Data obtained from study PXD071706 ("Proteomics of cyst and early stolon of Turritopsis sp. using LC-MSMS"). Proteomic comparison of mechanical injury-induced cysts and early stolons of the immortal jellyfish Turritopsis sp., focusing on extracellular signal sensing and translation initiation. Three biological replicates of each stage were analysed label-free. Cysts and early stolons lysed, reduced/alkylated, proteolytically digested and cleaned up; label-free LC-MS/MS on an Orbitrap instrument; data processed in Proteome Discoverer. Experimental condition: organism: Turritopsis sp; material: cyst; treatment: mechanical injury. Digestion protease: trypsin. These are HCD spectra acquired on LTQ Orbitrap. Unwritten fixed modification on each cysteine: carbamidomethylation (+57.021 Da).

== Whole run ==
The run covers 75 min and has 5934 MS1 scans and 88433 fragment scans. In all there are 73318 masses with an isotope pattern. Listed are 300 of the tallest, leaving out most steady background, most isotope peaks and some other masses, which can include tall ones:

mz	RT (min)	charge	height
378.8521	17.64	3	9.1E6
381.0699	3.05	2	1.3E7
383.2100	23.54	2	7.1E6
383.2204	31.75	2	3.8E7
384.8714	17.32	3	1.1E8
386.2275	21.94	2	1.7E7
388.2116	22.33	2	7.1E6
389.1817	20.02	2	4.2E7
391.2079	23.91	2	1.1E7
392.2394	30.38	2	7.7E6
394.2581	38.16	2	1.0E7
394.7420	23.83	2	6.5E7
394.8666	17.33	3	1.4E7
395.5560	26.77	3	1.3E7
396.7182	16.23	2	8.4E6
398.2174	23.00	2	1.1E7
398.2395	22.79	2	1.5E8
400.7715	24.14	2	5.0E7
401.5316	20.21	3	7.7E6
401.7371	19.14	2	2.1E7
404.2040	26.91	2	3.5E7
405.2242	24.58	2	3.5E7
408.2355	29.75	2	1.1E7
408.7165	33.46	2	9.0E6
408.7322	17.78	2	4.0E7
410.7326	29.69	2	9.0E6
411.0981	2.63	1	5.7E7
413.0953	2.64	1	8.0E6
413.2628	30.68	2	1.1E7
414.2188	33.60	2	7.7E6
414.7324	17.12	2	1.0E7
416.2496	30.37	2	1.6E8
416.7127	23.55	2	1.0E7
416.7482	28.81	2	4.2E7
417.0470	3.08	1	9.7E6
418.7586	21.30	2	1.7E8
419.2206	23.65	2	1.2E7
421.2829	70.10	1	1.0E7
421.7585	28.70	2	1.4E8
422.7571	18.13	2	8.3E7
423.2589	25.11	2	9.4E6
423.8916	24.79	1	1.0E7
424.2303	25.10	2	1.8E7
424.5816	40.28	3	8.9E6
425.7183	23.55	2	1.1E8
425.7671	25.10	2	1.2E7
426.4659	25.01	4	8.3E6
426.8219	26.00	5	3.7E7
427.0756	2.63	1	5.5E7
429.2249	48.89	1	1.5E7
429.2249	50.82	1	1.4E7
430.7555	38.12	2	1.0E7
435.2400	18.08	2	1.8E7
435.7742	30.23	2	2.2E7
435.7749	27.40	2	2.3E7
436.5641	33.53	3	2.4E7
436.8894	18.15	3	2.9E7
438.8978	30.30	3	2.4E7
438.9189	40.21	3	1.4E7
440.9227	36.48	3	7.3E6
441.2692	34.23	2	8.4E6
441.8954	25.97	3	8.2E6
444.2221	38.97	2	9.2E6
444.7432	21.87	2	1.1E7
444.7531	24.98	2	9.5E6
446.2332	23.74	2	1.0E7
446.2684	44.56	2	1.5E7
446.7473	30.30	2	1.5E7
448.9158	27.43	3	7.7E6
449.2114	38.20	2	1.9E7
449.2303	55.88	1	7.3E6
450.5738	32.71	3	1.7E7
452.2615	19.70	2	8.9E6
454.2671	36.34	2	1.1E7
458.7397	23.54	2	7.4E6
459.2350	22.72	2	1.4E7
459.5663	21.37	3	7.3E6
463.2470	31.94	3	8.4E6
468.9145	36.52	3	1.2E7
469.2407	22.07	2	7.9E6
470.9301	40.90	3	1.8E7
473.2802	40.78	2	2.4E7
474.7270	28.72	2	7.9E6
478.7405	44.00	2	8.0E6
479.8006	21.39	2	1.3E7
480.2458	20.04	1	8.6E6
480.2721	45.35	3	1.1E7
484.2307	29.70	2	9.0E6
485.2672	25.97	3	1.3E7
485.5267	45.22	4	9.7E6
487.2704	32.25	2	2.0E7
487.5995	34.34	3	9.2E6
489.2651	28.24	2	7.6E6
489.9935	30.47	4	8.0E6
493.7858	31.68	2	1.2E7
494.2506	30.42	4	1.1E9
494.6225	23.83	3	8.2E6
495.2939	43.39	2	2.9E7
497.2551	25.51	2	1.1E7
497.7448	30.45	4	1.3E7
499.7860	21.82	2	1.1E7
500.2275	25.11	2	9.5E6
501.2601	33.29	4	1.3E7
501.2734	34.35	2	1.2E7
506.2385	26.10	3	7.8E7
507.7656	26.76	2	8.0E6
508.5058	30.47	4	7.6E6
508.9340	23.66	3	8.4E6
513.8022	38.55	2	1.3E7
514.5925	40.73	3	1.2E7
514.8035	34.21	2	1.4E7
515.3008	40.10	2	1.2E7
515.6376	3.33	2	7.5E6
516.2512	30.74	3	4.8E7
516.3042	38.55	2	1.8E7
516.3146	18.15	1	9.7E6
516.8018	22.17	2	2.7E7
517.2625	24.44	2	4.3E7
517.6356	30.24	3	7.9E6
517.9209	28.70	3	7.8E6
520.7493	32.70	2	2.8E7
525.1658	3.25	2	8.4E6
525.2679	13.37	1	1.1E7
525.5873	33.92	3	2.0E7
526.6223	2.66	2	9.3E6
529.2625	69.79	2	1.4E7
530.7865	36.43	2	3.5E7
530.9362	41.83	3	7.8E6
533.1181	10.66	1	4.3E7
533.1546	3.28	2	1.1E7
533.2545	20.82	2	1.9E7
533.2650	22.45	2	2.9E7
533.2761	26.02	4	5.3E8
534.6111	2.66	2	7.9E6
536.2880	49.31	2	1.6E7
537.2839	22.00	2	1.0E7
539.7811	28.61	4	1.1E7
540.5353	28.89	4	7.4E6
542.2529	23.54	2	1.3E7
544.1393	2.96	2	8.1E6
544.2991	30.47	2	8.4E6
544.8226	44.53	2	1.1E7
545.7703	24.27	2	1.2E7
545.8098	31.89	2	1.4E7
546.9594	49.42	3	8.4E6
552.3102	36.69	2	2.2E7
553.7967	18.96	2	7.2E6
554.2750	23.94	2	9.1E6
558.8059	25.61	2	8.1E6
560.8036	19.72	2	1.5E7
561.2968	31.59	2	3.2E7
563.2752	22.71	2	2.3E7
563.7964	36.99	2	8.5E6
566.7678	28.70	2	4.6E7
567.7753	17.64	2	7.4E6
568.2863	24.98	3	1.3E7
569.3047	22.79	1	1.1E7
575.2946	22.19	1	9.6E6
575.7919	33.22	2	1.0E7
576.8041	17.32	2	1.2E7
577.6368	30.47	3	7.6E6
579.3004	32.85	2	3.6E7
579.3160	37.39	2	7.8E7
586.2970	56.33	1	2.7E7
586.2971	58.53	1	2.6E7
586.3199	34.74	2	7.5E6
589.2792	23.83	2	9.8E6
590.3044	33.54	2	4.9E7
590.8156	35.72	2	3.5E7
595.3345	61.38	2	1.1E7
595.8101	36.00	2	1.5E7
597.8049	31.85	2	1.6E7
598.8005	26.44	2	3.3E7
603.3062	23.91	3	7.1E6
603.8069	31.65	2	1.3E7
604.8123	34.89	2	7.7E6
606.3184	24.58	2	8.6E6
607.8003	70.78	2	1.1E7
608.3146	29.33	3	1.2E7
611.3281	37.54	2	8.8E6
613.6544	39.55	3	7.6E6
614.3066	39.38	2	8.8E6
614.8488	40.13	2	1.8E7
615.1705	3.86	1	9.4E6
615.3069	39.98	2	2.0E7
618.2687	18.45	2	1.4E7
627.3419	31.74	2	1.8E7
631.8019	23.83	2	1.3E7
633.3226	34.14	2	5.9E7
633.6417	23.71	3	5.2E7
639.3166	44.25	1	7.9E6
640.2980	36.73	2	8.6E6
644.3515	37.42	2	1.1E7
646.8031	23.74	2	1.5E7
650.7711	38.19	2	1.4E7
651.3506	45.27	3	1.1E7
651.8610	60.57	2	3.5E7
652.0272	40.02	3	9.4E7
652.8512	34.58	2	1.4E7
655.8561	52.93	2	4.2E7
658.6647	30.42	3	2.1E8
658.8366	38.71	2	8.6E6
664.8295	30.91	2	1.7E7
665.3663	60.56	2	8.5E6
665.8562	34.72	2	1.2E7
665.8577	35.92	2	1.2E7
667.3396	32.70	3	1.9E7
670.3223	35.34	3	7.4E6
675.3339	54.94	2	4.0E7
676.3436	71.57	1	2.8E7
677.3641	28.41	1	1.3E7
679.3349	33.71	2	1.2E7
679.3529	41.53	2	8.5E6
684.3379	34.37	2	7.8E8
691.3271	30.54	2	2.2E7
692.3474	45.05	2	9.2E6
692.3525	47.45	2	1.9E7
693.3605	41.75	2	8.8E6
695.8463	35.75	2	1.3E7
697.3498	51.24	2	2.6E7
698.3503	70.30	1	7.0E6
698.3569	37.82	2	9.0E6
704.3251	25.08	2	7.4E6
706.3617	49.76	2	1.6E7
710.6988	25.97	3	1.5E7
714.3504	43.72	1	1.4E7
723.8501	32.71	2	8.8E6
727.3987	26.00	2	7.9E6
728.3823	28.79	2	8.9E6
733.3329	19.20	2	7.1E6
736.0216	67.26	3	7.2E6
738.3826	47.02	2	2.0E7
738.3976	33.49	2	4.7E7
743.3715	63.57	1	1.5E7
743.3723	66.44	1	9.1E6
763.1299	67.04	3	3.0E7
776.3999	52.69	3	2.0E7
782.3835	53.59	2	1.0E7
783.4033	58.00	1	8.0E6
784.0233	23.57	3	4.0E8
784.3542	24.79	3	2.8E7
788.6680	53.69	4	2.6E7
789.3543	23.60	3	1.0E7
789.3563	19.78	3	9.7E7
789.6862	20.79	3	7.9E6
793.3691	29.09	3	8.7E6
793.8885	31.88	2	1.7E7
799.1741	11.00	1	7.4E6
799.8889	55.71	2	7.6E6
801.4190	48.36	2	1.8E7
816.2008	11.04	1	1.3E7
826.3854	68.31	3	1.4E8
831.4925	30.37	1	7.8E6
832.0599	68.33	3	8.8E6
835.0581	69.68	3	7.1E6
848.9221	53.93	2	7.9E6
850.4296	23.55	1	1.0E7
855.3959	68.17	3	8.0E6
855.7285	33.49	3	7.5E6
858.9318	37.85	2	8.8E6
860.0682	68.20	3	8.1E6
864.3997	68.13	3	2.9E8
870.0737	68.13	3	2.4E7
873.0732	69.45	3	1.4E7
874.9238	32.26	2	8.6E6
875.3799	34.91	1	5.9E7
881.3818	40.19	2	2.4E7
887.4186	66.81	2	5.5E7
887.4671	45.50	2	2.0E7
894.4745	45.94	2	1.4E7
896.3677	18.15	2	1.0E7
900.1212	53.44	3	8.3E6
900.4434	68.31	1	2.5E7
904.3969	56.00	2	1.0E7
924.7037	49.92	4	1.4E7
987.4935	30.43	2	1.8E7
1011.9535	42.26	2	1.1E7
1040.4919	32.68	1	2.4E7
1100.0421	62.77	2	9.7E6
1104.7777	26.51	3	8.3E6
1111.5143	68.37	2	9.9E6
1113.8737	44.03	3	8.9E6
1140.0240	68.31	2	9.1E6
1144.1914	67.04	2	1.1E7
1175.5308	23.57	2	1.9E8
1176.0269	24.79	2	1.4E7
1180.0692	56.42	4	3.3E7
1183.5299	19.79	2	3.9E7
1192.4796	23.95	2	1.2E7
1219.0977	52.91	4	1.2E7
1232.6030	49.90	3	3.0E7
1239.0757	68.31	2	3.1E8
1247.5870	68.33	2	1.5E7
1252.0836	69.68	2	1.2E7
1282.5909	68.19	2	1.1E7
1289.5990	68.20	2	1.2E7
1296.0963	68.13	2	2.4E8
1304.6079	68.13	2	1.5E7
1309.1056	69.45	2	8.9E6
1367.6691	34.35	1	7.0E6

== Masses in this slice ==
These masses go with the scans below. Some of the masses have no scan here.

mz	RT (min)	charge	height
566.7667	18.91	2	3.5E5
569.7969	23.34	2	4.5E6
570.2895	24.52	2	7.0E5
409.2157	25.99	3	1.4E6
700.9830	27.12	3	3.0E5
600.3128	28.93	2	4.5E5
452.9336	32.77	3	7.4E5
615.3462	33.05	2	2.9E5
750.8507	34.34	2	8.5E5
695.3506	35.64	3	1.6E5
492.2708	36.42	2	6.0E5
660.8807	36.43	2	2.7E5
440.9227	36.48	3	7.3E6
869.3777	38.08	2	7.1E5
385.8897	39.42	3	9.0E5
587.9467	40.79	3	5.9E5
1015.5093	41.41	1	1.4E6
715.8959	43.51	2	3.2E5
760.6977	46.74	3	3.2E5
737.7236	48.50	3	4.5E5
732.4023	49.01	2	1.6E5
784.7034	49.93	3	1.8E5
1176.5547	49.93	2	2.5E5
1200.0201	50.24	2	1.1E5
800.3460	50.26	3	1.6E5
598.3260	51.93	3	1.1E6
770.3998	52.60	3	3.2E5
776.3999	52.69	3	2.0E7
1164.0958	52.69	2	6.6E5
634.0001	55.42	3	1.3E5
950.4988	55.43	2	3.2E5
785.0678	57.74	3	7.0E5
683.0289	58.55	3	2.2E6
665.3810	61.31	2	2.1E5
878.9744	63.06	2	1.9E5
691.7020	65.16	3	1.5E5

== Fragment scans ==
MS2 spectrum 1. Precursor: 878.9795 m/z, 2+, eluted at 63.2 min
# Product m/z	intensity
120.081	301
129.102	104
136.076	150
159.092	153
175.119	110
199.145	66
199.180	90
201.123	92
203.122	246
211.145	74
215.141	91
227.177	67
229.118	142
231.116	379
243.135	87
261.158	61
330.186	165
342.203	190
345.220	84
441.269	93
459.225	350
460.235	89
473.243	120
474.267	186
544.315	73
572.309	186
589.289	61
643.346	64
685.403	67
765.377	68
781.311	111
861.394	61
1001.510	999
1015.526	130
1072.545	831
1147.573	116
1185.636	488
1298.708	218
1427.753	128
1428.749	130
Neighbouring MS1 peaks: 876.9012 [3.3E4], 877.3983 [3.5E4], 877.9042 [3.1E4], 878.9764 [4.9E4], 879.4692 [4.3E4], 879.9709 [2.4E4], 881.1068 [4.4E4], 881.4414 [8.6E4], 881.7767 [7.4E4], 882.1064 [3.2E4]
Peak identities: no ion series assigned
ID: no peptide assigned

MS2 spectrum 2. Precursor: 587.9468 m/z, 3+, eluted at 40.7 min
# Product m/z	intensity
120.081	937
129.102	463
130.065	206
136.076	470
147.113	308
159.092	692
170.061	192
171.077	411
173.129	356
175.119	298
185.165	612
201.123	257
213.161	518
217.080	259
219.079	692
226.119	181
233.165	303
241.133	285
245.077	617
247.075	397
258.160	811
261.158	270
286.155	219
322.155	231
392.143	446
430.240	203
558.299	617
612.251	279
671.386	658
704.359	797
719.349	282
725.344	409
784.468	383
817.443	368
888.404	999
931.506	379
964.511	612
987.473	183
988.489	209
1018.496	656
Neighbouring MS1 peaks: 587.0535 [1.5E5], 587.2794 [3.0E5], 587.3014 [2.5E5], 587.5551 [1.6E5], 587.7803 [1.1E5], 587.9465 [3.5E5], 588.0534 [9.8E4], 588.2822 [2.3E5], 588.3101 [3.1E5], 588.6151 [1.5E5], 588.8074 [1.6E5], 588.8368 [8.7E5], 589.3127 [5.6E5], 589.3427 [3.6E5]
Peak identities:
y1	175.119
y8	1018.496
b2	247.075
a2	219.079
imm Y	136.076
ID: DMLGGNGVSDEYHVIR, 0.60

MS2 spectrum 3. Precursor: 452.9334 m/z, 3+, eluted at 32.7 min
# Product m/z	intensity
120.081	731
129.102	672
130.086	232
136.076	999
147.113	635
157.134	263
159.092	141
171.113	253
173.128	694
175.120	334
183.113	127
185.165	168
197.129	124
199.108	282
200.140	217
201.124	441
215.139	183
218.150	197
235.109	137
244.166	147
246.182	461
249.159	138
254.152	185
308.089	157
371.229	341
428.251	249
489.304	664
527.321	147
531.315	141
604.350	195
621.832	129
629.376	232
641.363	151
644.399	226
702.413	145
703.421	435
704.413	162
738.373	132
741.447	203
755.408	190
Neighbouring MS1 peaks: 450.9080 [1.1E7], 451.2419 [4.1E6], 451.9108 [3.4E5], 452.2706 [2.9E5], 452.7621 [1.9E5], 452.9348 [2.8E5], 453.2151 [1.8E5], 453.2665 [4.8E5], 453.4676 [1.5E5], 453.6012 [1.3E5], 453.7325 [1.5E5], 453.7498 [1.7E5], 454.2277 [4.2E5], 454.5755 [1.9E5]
Peak identities:
y1	147.113
y2	218.150
y5	489.304
b2	200.140
b4	428.251
b5	527.321
b6	641.363
b7	755.408
y1-H2O	129.102
y1-NH3	130.086
y2-NH3	201.124
b2-NH3	183.113
b7-NH3	738.373
ID: KADLVNNLGTIAK, 0.99

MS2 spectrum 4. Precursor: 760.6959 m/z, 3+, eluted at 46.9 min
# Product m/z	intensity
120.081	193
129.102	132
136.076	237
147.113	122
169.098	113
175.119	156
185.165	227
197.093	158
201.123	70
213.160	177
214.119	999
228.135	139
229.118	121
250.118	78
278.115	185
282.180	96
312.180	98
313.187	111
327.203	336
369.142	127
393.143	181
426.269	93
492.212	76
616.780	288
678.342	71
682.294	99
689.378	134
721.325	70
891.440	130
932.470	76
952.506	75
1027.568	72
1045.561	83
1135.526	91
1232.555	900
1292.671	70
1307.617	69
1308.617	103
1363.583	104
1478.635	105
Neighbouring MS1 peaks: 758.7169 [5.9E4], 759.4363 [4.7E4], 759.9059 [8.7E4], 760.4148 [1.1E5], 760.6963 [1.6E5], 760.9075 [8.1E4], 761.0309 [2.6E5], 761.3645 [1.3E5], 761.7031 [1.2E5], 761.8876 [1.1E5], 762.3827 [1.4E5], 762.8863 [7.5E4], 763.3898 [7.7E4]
Peak identities:
y1	175.119
y2	312.180
y5	689.378
y7	891.440
y10	1232.555
y10^2	616.780
y11	1363.583
y11^2	682.294
y12	1478.635
b2	214.119
b3	327.203
b4	426.269
b2-NH3	197.093
internal IV-CO	185.165
internal IV	213.160
internal NI	228.135
internal NY-CO	250.118
internal NY	278.115
internal VVN	313.187
internal NYD	393.143
internal VNYD	492.212
imm Y	136.076
ID: VNIVVNYDMPEDSDTYLHR, 0.99

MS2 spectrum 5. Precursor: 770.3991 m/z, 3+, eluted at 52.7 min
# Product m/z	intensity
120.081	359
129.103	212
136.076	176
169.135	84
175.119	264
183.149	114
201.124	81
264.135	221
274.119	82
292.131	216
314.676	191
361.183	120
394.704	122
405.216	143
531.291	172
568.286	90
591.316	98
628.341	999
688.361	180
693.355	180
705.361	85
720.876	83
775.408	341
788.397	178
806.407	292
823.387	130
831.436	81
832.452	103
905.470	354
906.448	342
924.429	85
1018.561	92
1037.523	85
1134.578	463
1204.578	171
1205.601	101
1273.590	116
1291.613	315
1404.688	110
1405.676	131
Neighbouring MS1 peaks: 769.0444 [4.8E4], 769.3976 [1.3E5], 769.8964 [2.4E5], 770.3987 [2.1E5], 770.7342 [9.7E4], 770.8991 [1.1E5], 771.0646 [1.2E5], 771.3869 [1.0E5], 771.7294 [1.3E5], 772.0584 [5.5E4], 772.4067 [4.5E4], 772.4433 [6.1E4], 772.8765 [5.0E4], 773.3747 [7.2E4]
Peak identities:
y1	175.119
y3	361.183
y5	531.291
y6	628.341
y6^2	314.676
y7	775.408
y8	906.448
y12	1204.578
y13	1291.613
y14	1404.688
b5	591.316
b6	705.361
b7	806.407
b8	905.470
b9	1018.561
y13-H2O	1273.590
b7-H2O	788.397
b7-H2O^2	394.704
b14-H2O^2	693.355
internal TV	201.124
imm F	120.081
imm Y	136.076
ID: KDLYANTVLSGGT(-h2o)TMFPGIADR, 0.45 / KDLYANTVLSGGTT(-h2o)MFPGIADR, 0.45
Localization is not certain.

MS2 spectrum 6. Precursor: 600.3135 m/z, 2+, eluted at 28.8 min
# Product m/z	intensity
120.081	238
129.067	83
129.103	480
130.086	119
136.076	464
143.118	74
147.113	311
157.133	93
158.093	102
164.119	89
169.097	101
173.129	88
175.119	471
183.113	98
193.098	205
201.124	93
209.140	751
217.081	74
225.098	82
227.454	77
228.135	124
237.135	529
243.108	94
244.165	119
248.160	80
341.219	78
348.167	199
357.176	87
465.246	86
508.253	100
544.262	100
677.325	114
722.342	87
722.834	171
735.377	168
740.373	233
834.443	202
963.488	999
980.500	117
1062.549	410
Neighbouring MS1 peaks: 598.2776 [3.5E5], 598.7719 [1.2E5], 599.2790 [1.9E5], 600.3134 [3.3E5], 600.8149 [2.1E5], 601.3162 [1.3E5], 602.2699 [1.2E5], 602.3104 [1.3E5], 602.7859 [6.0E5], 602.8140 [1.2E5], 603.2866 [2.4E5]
Peak identities: no ion series assigned
ID: not identified

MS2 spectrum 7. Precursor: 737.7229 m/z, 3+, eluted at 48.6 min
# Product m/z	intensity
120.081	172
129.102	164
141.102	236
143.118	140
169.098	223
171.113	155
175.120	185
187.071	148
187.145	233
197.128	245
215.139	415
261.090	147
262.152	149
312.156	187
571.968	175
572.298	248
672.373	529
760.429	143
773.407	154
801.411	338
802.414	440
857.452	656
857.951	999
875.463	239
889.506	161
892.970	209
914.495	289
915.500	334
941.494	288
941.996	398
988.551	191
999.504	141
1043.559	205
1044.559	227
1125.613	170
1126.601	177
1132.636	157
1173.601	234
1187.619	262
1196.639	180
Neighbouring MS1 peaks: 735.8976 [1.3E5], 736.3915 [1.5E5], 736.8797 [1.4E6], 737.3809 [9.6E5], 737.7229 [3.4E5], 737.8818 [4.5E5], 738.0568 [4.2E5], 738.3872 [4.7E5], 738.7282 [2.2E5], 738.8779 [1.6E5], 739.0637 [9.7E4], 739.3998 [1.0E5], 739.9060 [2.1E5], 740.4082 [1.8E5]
Peak identities:
y1	175.120
y2	262.152
y7	760.429
y8	875.463
y9	988.551
y10	1125.613
y11	1196.639
y14^2	773.407
y16^2	857.452
y17^2	892.970
y18^2	941.494
b2	215.139
y6-NH3	672.373
b2-H2O	197.128
b3-H2O	312.156
a2	187.145
internal PA-CO	141.102
internal PA	169.098
internal DA	187.071
imm F	120.081
y16^2 iso1	857.951
y18^2 iso1	941.996
ID: LTDPAPATTFAHLDANTVLSR, 0.99

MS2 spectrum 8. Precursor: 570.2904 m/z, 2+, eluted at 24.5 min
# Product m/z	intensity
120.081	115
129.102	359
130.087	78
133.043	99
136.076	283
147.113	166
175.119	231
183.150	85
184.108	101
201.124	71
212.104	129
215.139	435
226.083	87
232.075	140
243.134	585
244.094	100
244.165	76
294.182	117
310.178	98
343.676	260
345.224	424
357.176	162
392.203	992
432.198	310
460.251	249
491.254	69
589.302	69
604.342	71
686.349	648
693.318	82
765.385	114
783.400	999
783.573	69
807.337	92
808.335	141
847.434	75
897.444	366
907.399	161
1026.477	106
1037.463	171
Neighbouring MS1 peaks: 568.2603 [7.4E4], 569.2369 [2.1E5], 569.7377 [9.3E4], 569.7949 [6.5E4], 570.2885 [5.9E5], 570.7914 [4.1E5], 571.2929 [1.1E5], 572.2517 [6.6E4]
Peak identities:
y1	175.119
y3	345.224
y4	460.251
y6	686.349
y6^2	343.676
y7	783.400
y7^2	392.203
y8	897.444
y9	1026.477
b2	243.134
b3	357.176
y7-H2O	765.385
a2	215.139
internal NP-CO	184.108
internal NP	212.104
internal EN-H2O	226.083
internal EN	244.094
ID: IENPPEN(deam)GIR, 0.99

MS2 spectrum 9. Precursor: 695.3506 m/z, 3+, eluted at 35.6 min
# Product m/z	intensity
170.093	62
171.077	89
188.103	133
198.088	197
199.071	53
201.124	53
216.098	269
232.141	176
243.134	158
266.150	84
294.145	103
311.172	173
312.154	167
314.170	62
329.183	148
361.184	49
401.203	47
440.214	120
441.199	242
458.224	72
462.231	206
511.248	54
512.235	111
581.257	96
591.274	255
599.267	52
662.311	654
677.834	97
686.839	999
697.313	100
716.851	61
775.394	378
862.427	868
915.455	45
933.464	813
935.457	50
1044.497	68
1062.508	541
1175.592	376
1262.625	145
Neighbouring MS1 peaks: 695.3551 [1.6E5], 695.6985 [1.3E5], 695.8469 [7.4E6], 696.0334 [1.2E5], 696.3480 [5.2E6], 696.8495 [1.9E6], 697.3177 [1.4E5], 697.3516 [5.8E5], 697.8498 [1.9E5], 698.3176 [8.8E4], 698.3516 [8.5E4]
Peak identities: no ion series assigned
ID: none found

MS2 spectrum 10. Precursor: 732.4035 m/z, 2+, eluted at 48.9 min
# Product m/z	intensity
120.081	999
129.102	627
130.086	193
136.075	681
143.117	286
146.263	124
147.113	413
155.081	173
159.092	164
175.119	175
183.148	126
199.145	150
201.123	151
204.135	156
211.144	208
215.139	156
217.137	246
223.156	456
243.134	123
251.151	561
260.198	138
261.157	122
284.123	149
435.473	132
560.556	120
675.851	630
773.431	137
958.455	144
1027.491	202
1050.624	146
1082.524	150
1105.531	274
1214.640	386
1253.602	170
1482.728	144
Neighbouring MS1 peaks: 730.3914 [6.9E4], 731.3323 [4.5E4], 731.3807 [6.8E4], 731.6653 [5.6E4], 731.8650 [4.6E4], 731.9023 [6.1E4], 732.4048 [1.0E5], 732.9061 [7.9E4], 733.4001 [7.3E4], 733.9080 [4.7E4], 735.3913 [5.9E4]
Peak identities: no ion series assigned
ID: no reliable match

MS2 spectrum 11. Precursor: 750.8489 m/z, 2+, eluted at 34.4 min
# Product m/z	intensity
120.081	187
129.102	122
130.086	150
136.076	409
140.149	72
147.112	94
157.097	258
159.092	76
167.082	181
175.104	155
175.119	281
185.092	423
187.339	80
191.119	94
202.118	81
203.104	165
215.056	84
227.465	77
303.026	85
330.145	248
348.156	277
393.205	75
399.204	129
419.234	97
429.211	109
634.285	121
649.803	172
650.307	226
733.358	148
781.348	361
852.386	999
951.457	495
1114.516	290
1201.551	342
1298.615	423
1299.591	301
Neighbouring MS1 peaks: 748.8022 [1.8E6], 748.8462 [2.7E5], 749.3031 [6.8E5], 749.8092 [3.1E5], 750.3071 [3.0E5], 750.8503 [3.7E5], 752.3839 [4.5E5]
Peak identities:
y1	175.119
y5	634.285
y6	781.348
y7	852.386
y8	951.457
y9	1114.516
y10	1201.551
y11	1298.615
y11^2	649.803
b2	203.104
b2-H2O	185.092
internal PSY-H2O	330.145
internal PSY	348.156
imm F	120.081
imm Y	136.076
y11^2 iso1	650.307
ID: TTPSYVAFTDNER, 0.99

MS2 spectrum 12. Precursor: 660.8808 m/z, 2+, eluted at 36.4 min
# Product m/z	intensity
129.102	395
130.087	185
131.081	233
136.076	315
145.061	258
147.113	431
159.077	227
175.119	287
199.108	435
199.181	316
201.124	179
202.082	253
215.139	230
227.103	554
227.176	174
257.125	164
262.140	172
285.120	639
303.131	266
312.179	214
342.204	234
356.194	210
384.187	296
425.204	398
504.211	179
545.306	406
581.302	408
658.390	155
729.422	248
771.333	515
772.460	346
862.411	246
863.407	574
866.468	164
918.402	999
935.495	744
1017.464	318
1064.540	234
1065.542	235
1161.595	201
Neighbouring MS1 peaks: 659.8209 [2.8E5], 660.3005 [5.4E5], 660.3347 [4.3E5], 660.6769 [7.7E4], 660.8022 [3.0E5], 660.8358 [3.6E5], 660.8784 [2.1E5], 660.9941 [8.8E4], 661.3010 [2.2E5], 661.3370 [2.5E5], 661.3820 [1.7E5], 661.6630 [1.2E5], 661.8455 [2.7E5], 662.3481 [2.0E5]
Peak identities:
y1	147.113
y7	729.422
y8	866.468
b2	227.176
b3	342.204
y1-H2O	129.102
y1-NH3	130.087
a2	199.181
ID: LIDLHSPAEVVK, 0.90

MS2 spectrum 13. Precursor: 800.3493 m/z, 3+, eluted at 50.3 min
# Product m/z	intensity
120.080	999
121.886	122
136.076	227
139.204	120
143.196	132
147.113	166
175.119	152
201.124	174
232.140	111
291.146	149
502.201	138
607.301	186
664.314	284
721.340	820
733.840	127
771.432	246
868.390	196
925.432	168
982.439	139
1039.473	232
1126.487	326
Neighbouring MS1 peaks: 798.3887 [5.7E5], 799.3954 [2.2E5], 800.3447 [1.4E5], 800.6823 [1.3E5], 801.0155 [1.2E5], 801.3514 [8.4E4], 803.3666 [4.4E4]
Peak identities:
y1	175.119
y2	232.140
y7	607.301
y8	664.314
y9	721.340
y10	868.390
y11	925.432
y12	982.439
y13	1039.473
y14	1126.487
imm F	120.080
ID: GGGFGGGSSFGGGSGFSGGGFGGGGFGGGR, 0.90

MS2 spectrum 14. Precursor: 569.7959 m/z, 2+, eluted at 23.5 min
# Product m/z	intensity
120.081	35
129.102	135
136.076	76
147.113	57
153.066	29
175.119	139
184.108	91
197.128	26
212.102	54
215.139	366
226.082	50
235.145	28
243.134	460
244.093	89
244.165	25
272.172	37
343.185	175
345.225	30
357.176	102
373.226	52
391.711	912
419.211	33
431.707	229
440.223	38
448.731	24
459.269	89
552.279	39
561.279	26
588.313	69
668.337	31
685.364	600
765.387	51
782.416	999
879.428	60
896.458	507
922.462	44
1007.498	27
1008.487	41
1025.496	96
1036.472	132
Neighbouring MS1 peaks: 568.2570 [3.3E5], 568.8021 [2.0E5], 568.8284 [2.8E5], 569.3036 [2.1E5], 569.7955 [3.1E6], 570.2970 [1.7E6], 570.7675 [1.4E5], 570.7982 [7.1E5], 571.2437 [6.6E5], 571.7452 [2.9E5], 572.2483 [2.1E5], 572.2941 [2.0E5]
Compared with scan 8, the neutral mass is about 0.99 Da lighter. Recurring here: that scan's b2, b3, y1 and y3. Moved by the same mass, divided by the ion's charge: that scan's y4 to 459.269, y6 to 685.364, y6^2 to 343.185, y7 to 782.416, y7^2 to 391.711.
Peak identities:
y1	175.119
y3	345.225
y4	459.269
y5	588.313
y6	685.364
y6^2	343.185
y7	782.416
y7^2	391.711
y8	896.458
y8^2	448.731
y9	1025.496
b2	243.134
b3	357.176
y6-NH3	668.337
y7-NH3	765.387
y8-NH3	879.428
y8-NH3^2	440.223
y9-H2O	1007.498
a2	215.139
precursor-NH3^2	561.279
internal NP-CO	184.108
internal NP	212.102
internal EN-H2O	226.082
internal EN	244.093
ID: IENPPENGIR, 0.99

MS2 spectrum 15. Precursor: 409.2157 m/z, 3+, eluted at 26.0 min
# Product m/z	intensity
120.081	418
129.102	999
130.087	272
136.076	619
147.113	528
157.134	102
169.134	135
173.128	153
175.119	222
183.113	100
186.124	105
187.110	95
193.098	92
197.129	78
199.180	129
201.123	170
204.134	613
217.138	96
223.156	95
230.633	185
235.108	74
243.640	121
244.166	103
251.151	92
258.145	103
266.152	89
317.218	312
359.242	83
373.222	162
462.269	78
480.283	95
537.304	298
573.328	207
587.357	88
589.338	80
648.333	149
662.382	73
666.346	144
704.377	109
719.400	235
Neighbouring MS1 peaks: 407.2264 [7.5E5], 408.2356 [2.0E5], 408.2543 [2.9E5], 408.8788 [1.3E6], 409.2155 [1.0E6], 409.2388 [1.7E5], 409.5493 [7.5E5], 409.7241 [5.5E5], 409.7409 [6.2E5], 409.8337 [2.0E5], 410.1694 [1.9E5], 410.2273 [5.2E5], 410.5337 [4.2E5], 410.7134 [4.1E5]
Peak identities:
y1	147.113
y2	204.134
y3	317.218
y4	480.283
y6	666.346
y1-H2O	129.102
y1-NH3	130.087
y2-H2O	186.124
y2-NH3	187.110
y4-H2O	462.269
y6-H2O	648.333
imm Y	136.076
ID: MKEVADAYLGK isolated at M+1, 0.99

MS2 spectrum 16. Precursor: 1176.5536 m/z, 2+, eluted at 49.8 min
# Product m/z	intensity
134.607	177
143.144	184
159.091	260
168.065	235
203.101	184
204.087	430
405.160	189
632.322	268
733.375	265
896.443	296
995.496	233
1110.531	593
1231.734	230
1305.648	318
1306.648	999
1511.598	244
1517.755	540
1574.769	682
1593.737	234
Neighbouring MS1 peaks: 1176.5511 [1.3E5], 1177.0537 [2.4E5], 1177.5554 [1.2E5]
Peak identities:
y6	632.322
y7	733.375
y8	896.443
y9	995.496
y10	1110.531
y12	1306.648
y14	1517.755
y15	1574.769
internal TT	203.101
internal STTD	405.160
ID: ISTTDMEGPNPVDVYTADDIAK, 0.90

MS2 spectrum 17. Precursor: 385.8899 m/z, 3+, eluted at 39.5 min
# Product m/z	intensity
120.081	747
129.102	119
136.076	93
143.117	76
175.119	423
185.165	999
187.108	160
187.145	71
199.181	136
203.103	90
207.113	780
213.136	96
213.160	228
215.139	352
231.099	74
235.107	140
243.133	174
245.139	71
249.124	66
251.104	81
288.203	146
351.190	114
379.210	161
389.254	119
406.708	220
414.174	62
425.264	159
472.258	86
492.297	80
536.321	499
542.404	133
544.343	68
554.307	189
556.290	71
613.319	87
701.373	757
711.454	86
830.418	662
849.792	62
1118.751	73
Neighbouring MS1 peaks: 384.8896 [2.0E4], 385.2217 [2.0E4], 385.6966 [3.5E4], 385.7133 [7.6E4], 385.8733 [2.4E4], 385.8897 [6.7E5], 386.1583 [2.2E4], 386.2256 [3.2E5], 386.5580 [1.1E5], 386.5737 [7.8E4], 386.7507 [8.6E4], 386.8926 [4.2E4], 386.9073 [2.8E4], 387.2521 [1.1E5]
Peak identities:
y2	288.203
y3	425.264
y3^2	213.136
y4	554.307
y5	701.373
y5^2	351.190
y6	830.418
y7^2	472.258
b2	213.160
y6-H2O^2	406.708
a2	185.165
internal IE-CO	215.139
internal IE	243.133
imm F	120.081
ID: LVIEFEHVR(me), 0.50

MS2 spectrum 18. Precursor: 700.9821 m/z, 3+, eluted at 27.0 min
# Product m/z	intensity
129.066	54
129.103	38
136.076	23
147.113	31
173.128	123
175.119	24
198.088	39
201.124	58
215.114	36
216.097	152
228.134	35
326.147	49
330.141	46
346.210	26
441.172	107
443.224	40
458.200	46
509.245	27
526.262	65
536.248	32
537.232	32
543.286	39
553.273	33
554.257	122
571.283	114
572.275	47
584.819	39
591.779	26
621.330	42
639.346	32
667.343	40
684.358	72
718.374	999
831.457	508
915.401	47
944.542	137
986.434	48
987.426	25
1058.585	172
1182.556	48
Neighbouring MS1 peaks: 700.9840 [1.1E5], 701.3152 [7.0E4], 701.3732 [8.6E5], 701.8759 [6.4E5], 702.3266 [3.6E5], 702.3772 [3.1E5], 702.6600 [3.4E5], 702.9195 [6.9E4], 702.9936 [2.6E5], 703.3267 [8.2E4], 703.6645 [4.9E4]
Peak identities:
y1	175.119
y8	915.401
y8^2	458.200
y9	986.434
y11	1182.556
y11^2	591.779
b2	201.124
y2-NH3	215.114
a2	173.128
ID: TVTGMGEENPVADNSTHEGR, 0.90

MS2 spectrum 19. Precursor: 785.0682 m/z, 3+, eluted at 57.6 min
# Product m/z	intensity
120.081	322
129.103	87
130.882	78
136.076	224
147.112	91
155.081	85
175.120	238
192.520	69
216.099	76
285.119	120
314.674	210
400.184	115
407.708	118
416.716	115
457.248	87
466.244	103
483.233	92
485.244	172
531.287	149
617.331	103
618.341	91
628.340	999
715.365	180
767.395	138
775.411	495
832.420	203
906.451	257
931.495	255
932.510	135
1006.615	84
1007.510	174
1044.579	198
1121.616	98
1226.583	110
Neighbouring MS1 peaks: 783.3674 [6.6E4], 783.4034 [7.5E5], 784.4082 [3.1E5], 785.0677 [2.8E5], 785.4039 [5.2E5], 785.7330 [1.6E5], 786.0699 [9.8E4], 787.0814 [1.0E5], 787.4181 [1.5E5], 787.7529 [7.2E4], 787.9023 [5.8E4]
Peak identities: no ion series assigned
ID: none found

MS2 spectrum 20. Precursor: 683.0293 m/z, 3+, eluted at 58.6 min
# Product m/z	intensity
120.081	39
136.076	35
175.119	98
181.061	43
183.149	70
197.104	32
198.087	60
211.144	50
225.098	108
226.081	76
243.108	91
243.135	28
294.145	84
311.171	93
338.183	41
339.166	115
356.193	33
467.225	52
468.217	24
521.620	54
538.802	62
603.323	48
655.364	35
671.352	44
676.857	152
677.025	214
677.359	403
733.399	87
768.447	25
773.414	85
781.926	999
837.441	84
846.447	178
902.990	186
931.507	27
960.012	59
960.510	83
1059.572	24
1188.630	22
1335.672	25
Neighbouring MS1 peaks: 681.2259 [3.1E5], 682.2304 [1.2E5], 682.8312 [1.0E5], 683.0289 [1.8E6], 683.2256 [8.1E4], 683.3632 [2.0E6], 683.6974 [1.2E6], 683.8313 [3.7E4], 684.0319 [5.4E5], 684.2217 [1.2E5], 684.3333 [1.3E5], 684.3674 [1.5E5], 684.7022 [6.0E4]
Peak identities:
y1	175.119
y8^2	538.802
y9^2	603.323
y10^2	676.857
y11^2	733.399
y12^2	781.926
y13^2	846.447
y14^2	902.990
y15^2	960.012
b2	243.108
b3	356.193
y5-NH3	655.364
y6-NH3	768.447
y7-NH3	931.507
y8-NH3	1059.572
y10-NH3	1335.672
y12-NH3^2	773.414
y13-H2O^2	837.441
b2-H2O	225.098
b2-NH3	226.081
b3-H2O	338.183
b3-NH3	339.166
b4-H2O	467.225
precursor-H2O^3	677.025
precursor-NH3^3	677.359
internal PL-CO	183.149
internal PL	211.144
internal LE	243.135
imm F	120.081
imm Y	136.076
y15^2 iso1	960.510
ID: QNLEPLFEQYINNLRR, 0.99

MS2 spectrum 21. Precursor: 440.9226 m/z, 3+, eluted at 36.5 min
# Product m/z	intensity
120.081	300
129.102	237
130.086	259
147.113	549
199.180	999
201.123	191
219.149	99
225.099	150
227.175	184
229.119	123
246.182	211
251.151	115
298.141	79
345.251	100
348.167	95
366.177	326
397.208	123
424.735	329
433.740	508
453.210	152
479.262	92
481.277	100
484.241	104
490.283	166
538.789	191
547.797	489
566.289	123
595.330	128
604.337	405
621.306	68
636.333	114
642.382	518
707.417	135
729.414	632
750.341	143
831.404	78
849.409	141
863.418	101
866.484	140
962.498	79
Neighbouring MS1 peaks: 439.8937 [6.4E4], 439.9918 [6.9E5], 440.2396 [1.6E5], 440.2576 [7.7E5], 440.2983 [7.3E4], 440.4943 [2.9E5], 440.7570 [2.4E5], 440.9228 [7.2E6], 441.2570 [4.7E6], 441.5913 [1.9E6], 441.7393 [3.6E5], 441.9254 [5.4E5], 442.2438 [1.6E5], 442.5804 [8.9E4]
The same neutral mass as scan 12, at another charge and at about the same time. Shared peaks include that scan's b2, y1 and y7.
Peak identities:
y1	147.113
y2	246.182
y3	345.251
y6	642.382
y7	729.414
y8^2	433.740
y9^2	490.283
y10^2	547.797
y11^2	604.337
b2	227.175
y1-H2O	129.102
y1-NH3	130.086
y8-H2O^2	424.735
y9-H2O^2	481.277
y10-H2O^2	538.789
y11-H2O^2	595.330
a2	199.180
internal ID-CO	201.123
internal HS	225.099
internal ID	229.119
internal LH	251.151
internal PAE	298.141
internal DLH	366.177
internal PAEV	397.208
internal DLHS	453.210
internal IDLH	479.262
ID: LIDLHSPAEVVK, 0.99

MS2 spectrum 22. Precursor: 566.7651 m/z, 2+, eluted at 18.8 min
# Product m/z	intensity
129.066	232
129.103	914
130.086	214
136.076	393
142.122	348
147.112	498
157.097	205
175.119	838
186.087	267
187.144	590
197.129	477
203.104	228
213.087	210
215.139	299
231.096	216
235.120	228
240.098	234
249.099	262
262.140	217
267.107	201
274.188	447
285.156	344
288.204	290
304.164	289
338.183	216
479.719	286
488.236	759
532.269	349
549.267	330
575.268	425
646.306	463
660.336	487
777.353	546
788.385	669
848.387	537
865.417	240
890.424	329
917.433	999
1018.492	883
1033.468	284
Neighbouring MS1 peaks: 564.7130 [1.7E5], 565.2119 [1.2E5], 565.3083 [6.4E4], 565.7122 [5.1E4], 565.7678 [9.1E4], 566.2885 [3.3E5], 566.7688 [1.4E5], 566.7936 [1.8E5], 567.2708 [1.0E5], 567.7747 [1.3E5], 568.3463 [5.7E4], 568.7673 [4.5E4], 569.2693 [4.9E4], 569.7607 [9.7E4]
Peak identities:
y1	147.112
y4	488.236
y5	575.268
y6	646.306
y7	777.353
y8	848.387
y10	1033.468
b2	157.097
b3	285.156
y1-NH3	130.086
y9-H2O^2	479.719
b4-H2O	338.183
a2	129.103
ID: VGQAMASTEE(-h2o)K, 0.35 / VGQAMASTE(-h2o)EK, 0.35 / VGQAMAST(-h2o)EEK, 0.20
Localization is not certain.

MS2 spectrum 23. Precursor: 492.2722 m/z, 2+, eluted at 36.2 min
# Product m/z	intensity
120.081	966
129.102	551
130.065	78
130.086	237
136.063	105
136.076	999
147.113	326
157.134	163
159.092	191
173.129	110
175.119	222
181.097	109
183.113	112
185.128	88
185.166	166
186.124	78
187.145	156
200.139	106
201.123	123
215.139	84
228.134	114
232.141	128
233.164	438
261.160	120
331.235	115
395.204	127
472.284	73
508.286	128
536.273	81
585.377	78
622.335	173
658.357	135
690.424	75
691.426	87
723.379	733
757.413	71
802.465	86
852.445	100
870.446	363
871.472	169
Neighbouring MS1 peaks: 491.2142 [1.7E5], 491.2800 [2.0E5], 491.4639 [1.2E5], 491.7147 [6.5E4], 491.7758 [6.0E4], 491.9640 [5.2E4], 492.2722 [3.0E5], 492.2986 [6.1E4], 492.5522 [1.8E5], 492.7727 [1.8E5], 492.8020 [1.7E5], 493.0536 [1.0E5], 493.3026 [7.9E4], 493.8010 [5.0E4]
Peak identities:
y1	175.119
y2	232.141
y3	395.204
y4	508.286
y5	622.335
y6	723.379
y7	870.446
b2	261.160
y7-H2O	852.445
a2	233.164
internal NL-CO	200.139
internal NL	228.134
imm F	120.081
imm Y	136.076
ID: IFTNLYGR, 0.99

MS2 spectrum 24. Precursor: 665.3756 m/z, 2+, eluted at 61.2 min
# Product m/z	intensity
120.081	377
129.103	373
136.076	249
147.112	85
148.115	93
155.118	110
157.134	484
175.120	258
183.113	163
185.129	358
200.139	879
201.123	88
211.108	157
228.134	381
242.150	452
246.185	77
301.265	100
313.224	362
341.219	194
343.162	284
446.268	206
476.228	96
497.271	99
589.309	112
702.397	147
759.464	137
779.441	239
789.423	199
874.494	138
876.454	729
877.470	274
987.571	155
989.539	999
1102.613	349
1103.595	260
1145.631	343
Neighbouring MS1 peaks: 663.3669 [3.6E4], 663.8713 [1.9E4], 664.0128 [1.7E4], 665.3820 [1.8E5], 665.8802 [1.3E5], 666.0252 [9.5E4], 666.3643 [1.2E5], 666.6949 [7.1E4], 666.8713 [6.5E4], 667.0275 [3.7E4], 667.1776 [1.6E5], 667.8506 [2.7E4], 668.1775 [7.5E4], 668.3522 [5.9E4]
Peak identities: no ion series assigned
ID: unknown

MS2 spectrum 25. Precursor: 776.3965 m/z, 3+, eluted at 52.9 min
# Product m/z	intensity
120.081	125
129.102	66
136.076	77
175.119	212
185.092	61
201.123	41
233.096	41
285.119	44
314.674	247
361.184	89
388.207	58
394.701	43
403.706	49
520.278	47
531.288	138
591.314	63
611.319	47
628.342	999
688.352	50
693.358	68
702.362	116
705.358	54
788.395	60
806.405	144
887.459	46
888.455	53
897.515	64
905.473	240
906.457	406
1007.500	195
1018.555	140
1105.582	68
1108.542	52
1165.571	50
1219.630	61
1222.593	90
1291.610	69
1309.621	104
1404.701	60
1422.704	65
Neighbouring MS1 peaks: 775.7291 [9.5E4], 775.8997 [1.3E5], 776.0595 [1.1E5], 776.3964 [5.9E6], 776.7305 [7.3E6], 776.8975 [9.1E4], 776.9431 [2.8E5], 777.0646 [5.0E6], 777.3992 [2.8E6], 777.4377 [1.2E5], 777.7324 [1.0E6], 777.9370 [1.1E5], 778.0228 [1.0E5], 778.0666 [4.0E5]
Peak identities:
y1	175.119
y3	361.184
y5	531.288
y6	628.342
y6^2	314.674
y7^2	388.207
y8	906.457
y9	1007.500
y10	1108.542
y11	1165.571
y12	1222.593
y13	1309.621
y14	1422.704
b4	520.278
b5	591.314
b6	705.358
b7	806.405
b7^2	403.706
b8	905.473
b9	1018.555
b10	1105.582
b12	1219.630
y6-NH3	611.319
y13-H2O	1291.610
b7-H2O	788.395
b7-H2O^2	394.701
b8-H2O	887.459
b8-NH3	888.455
b14-NH3	1404.701
b14-H2O^2	702.362
internal TV	201.123
internal TM	233.096
imm F	120.081
imm Y	136.076
ID: KDLYANTVLSGGTTMFPGIADR, 0.99

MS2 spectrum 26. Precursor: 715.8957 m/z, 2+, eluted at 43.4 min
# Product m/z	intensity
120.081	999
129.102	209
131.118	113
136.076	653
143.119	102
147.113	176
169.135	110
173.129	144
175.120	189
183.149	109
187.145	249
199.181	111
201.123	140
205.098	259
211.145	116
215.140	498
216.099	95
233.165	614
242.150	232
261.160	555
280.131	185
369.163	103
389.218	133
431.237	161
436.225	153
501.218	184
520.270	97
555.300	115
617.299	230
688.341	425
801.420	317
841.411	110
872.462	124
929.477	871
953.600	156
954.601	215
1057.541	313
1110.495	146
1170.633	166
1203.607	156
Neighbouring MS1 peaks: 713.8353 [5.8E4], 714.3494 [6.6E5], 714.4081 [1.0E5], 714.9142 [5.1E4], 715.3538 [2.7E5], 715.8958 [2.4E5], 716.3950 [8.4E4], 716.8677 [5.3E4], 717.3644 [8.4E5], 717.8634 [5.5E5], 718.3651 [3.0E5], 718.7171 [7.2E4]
Peak identities:
y1	175.120
y3	431.237
y5	617.299
y6	688.341
y7	801.420
y8	872.462
y9	929.477
y10	1057.541
y11	1170.633
b2	261.160
y10-H2O^2	520.270
a2	233.165
internal LQ	242.150
internal FLQ	389.218
imm F	120.081
ID: LFLQGALAADQQR, 0.99

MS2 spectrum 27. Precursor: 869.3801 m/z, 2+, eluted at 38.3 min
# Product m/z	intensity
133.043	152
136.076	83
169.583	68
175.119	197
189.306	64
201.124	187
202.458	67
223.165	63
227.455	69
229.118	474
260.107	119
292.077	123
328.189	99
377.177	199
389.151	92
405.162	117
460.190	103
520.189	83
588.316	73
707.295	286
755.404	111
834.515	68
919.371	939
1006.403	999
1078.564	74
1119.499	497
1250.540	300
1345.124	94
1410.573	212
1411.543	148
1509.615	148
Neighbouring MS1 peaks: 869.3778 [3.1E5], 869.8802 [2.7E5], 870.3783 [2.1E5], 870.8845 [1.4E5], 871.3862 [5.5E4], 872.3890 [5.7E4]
Peak identities:
y1	175.119
y3	377.177
y7	707.295
y9	919.371
y9^2	460.190
y10	1006.403
y11	1119.499
y12	1250.540
y13	1410.573
y14	1509.615
b2	229.118
b3	328.189
a2	201.124
internal VC	260.107
internal CM	292.077
internal EVC	389.151
internal CML	405.162
internal EVCM	520.189
imm C(cam)	133.043
ID: VEVCMLSPDSAGDSDR, 0.99

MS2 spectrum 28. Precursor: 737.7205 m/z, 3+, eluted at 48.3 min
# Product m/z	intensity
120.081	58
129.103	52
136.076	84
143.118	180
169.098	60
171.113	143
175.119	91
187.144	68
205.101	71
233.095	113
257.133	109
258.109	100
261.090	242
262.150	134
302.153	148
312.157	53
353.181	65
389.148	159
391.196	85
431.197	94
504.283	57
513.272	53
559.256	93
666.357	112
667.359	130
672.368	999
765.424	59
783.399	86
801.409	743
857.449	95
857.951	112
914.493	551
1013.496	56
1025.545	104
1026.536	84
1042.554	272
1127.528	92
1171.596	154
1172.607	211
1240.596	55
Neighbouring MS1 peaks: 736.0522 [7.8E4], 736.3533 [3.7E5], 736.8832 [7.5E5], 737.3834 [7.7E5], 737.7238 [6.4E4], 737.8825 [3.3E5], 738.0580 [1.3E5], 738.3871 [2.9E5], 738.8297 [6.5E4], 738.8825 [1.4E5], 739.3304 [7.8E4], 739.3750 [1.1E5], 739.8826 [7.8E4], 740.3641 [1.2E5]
Same precursor as scan 7 and at about the same time. Shared peaks include scan 7's y1, y2 and y16^2.
Peak identities:
y1	175.119
y2	262.150
y16^2	857.449
b3-H2O	312.157
a2	187.144
imm F	120.081
y16^2 iso1	857.951
ID: LTDPAPATTFAHLDANTVLSR, 0.75

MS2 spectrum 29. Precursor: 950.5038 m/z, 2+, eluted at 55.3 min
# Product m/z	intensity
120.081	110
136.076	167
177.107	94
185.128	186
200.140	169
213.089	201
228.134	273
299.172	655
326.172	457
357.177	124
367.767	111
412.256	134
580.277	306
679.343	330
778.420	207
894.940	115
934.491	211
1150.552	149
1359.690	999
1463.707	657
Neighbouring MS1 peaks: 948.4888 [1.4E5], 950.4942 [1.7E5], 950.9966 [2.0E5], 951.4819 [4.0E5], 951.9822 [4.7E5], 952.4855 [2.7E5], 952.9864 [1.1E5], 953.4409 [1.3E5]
Peak identities:
y5	580.277
y6	679.343
y7	778.420
y9	934.491
y13	1359.690
b2	185.128
b3	299.172
b4	412.256
internal LN-CO	200.140
internal PD	213.089
internal LN	228.134
internal NLE	357.177
imm F	120.081
ID: ALNLEPDNVGVVVFGNDK, 0.90

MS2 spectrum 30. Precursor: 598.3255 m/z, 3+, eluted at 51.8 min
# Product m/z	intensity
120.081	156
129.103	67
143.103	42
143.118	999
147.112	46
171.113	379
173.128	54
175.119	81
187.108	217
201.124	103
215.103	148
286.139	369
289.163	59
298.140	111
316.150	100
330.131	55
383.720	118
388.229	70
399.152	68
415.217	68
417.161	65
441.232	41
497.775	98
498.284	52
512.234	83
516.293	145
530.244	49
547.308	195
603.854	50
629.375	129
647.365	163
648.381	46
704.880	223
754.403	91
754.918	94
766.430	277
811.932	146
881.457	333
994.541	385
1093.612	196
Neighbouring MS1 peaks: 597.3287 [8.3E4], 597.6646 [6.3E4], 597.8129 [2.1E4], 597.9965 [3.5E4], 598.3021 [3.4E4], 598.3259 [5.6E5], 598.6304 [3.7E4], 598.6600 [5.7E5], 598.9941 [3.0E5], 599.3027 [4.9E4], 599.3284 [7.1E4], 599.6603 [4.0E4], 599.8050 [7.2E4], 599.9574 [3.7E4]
Peak identities:
y1	175.119
y2	289.163
y3	388.229
y4	516.293
y5	629.375
y6	766.430
y6^2	383.720
y7	881.457
y7^2	441.232
y8	994.541
y8^2	497.775
y9	1093.612
y9^2	547.308
y10^2	603.854
y11^2	647.365
y12^2	704.880
y13^2	754.403
y14^2	811.932
b2	171.113
b3	286.139
a2	143.118
internal SL-CO	173.128
internal DV-CO	187.108
internal SL	201.124
internal DV	215.103
internal DSL-H2O	298.140
internal DSL	316.150
internal DVD	330.131
internal VDSL	415.217
internal DVDS	417.161
ID: GLDVDSLVIDHIQVNR, 0.99

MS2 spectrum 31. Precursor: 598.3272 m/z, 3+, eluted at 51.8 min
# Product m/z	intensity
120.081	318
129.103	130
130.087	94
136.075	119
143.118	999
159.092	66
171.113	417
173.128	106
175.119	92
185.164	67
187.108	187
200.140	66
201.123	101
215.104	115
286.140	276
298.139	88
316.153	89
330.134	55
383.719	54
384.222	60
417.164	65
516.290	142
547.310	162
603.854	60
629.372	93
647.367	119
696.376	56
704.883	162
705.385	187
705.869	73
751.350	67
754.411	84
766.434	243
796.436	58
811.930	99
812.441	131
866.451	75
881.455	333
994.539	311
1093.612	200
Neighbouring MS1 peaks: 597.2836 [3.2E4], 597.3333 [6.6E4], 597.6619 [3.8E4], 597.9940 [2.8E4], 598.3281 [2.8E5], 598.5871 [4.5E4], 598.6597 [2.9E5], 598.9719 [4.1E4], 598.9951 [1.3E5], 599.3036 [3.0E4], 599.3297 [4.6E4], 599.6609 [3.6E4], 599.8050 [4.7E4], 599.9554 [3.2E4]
The same precursor as scan 30 and at about the same time. The peaks in common include that scan's y8, y9, y9^2, y10^2, y11^2, y12^2, y13^2 and y14^2.
Peak identities:
y1	175.119
y4	516.290
y5	629.372
y6	766.434
y6^2	383.719
y7	881.455
y8	994.539
y9	1093.612
y9^2	547.310
y10^2	603.854
y11^2	647.367
y12^2	704.883
y13^2	754.411
y14^2	811.930
b2	171.113
b3	286.140
y12-NH3^2	696.376
a2	143.118
internal SL-CO	173.128
internal DV-CO	187.108
internal SL	201.123
internal DV	215.104
internal DSL-H2O	298.139
internal DSL	316.153
internal DVDS	417.164
y12^2 iso1	705.385
ID: GLDVDSLVIDHIQVNR, 0.99

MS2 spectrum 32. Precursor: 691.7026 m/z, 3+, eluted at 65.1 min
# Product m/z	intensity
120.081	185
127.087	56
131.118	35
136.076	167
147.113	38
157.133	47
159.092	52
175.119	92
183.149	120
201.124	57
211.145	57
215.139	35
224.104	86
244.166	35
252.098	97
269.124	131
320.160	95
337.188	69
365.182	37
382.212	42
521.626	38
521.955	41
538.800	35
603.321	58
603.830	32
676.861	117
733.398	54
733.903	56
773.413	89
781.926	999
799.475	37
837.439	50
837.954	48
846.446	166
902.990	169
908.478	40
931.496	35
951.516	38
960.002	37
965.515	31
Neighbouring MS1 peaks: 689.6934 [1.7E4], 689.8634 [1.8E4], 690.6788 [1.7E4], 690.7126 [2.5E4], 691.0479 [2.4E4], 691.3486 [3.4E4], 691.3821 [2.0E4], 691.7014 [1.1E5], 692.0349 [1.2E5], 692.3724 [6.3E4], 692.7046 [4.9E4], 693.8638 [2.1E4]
Relative to scan 20, the neutral mass is about 26.02 Da heavier. Recurring here: scan 20's y8^2, y9^2, y10^2, y11^2, y12^2, y13^2, y14^2 and y15^2. Moved by the same mass: that scan's b2 to 269.124, b3 to 382.212.
Peak identities:
y1	175.119
y8^2	538.800
y9^2	603.321
y10^2	676.861
y11^2	733.398
y12^2	781.926
y13^2	846.446
y14^2	902.990
y15^2	960.002
b2	269.124
b3	382.212
y7-NH3	931.496
y12-NH3^2	773.413
y13-H2O^2	837.439
b2-NH3	252.098
b3-NH3	365.182
a1	127.087
internal PL-CO	183.149
internal PL	211.145
imm F	120.081
imm Y	136.076
y11^2 iso1	733.903
ID: (+26)-QNLEPLFEQYINNLRR, 0.85

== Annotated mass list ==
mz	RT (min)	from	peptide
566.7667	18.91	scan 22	VGQAMASTEE(-h2o)K (site uncertain)
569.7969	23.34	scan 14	IENPPENGIR
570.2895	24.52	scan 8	IENPPEN(deam)GIR
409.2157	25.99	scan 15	MKEVADAYLGK isolated at M+1
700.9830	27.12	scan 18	TVTGMGEENPVADNSTHEGR
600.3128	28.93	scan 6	unknown
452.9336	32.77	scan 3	KADLVNNLGTIAK
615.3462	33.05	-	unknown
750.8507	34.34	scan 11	TTPSYVAFTDNER
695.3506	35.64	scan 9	unknown
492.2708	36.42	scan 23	IFTNLYGR
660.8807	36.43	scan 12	LIDLHSPAEVVK
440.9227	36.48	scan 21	LIDLHSPAEVVK
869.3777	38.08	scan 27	VEVCMLSPDSAGDSDR
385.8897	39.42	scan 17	LVIEFEHVR(me) (only a guess)
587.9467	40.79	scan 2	DMLGGNGVSDEYHVIR (uncertain)
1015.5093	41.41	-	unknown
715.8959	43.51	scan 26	LFLQGALAADQQR
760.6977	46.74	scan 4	VNIVVNYDMPEDSDTYLHR
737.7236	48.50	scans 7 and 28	LTDPAPATTFAHLDANTVLSR
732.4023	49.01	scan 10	unknown
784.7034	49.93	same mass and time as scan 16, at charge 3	ISTTDMEGPNPVDVYTADDIAK
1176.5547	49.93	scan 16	ISTTDMEGPNPVDVYTADDIAK
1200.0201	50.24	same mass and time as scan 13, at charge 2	GGGFGGGSSFGGGSGFSGGGFGGGGFGGGR
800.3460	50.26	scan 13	GGGFGGGSSFGGGSGFSGGGFGGGGFGGGR
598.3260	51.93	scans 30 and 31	GLDVDSLVIDHIQVNR
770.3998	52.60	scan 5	KDLYANTVLSGGT(-h2o)TMFPGIADR (site uncertain)
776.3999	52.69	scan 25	KDLYANTVLSGGTTMFPGIADR
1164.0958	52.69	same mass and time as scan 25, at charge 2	KDLYANTVLSGGTTMFPGIADR
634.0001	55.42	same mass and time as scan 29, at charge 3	ALNLEPDNVGVVVFGNDK
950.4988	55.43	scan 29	ALNLEPDNVGVVVFGNDK
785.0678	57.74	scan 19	unknown
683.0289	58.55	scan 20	QNLEPLFEQYINNLRR
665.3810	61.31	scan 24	unknown
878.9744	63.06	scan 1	unknown
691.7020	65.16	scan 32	(+26)-QNLEPLFEQYINNLRR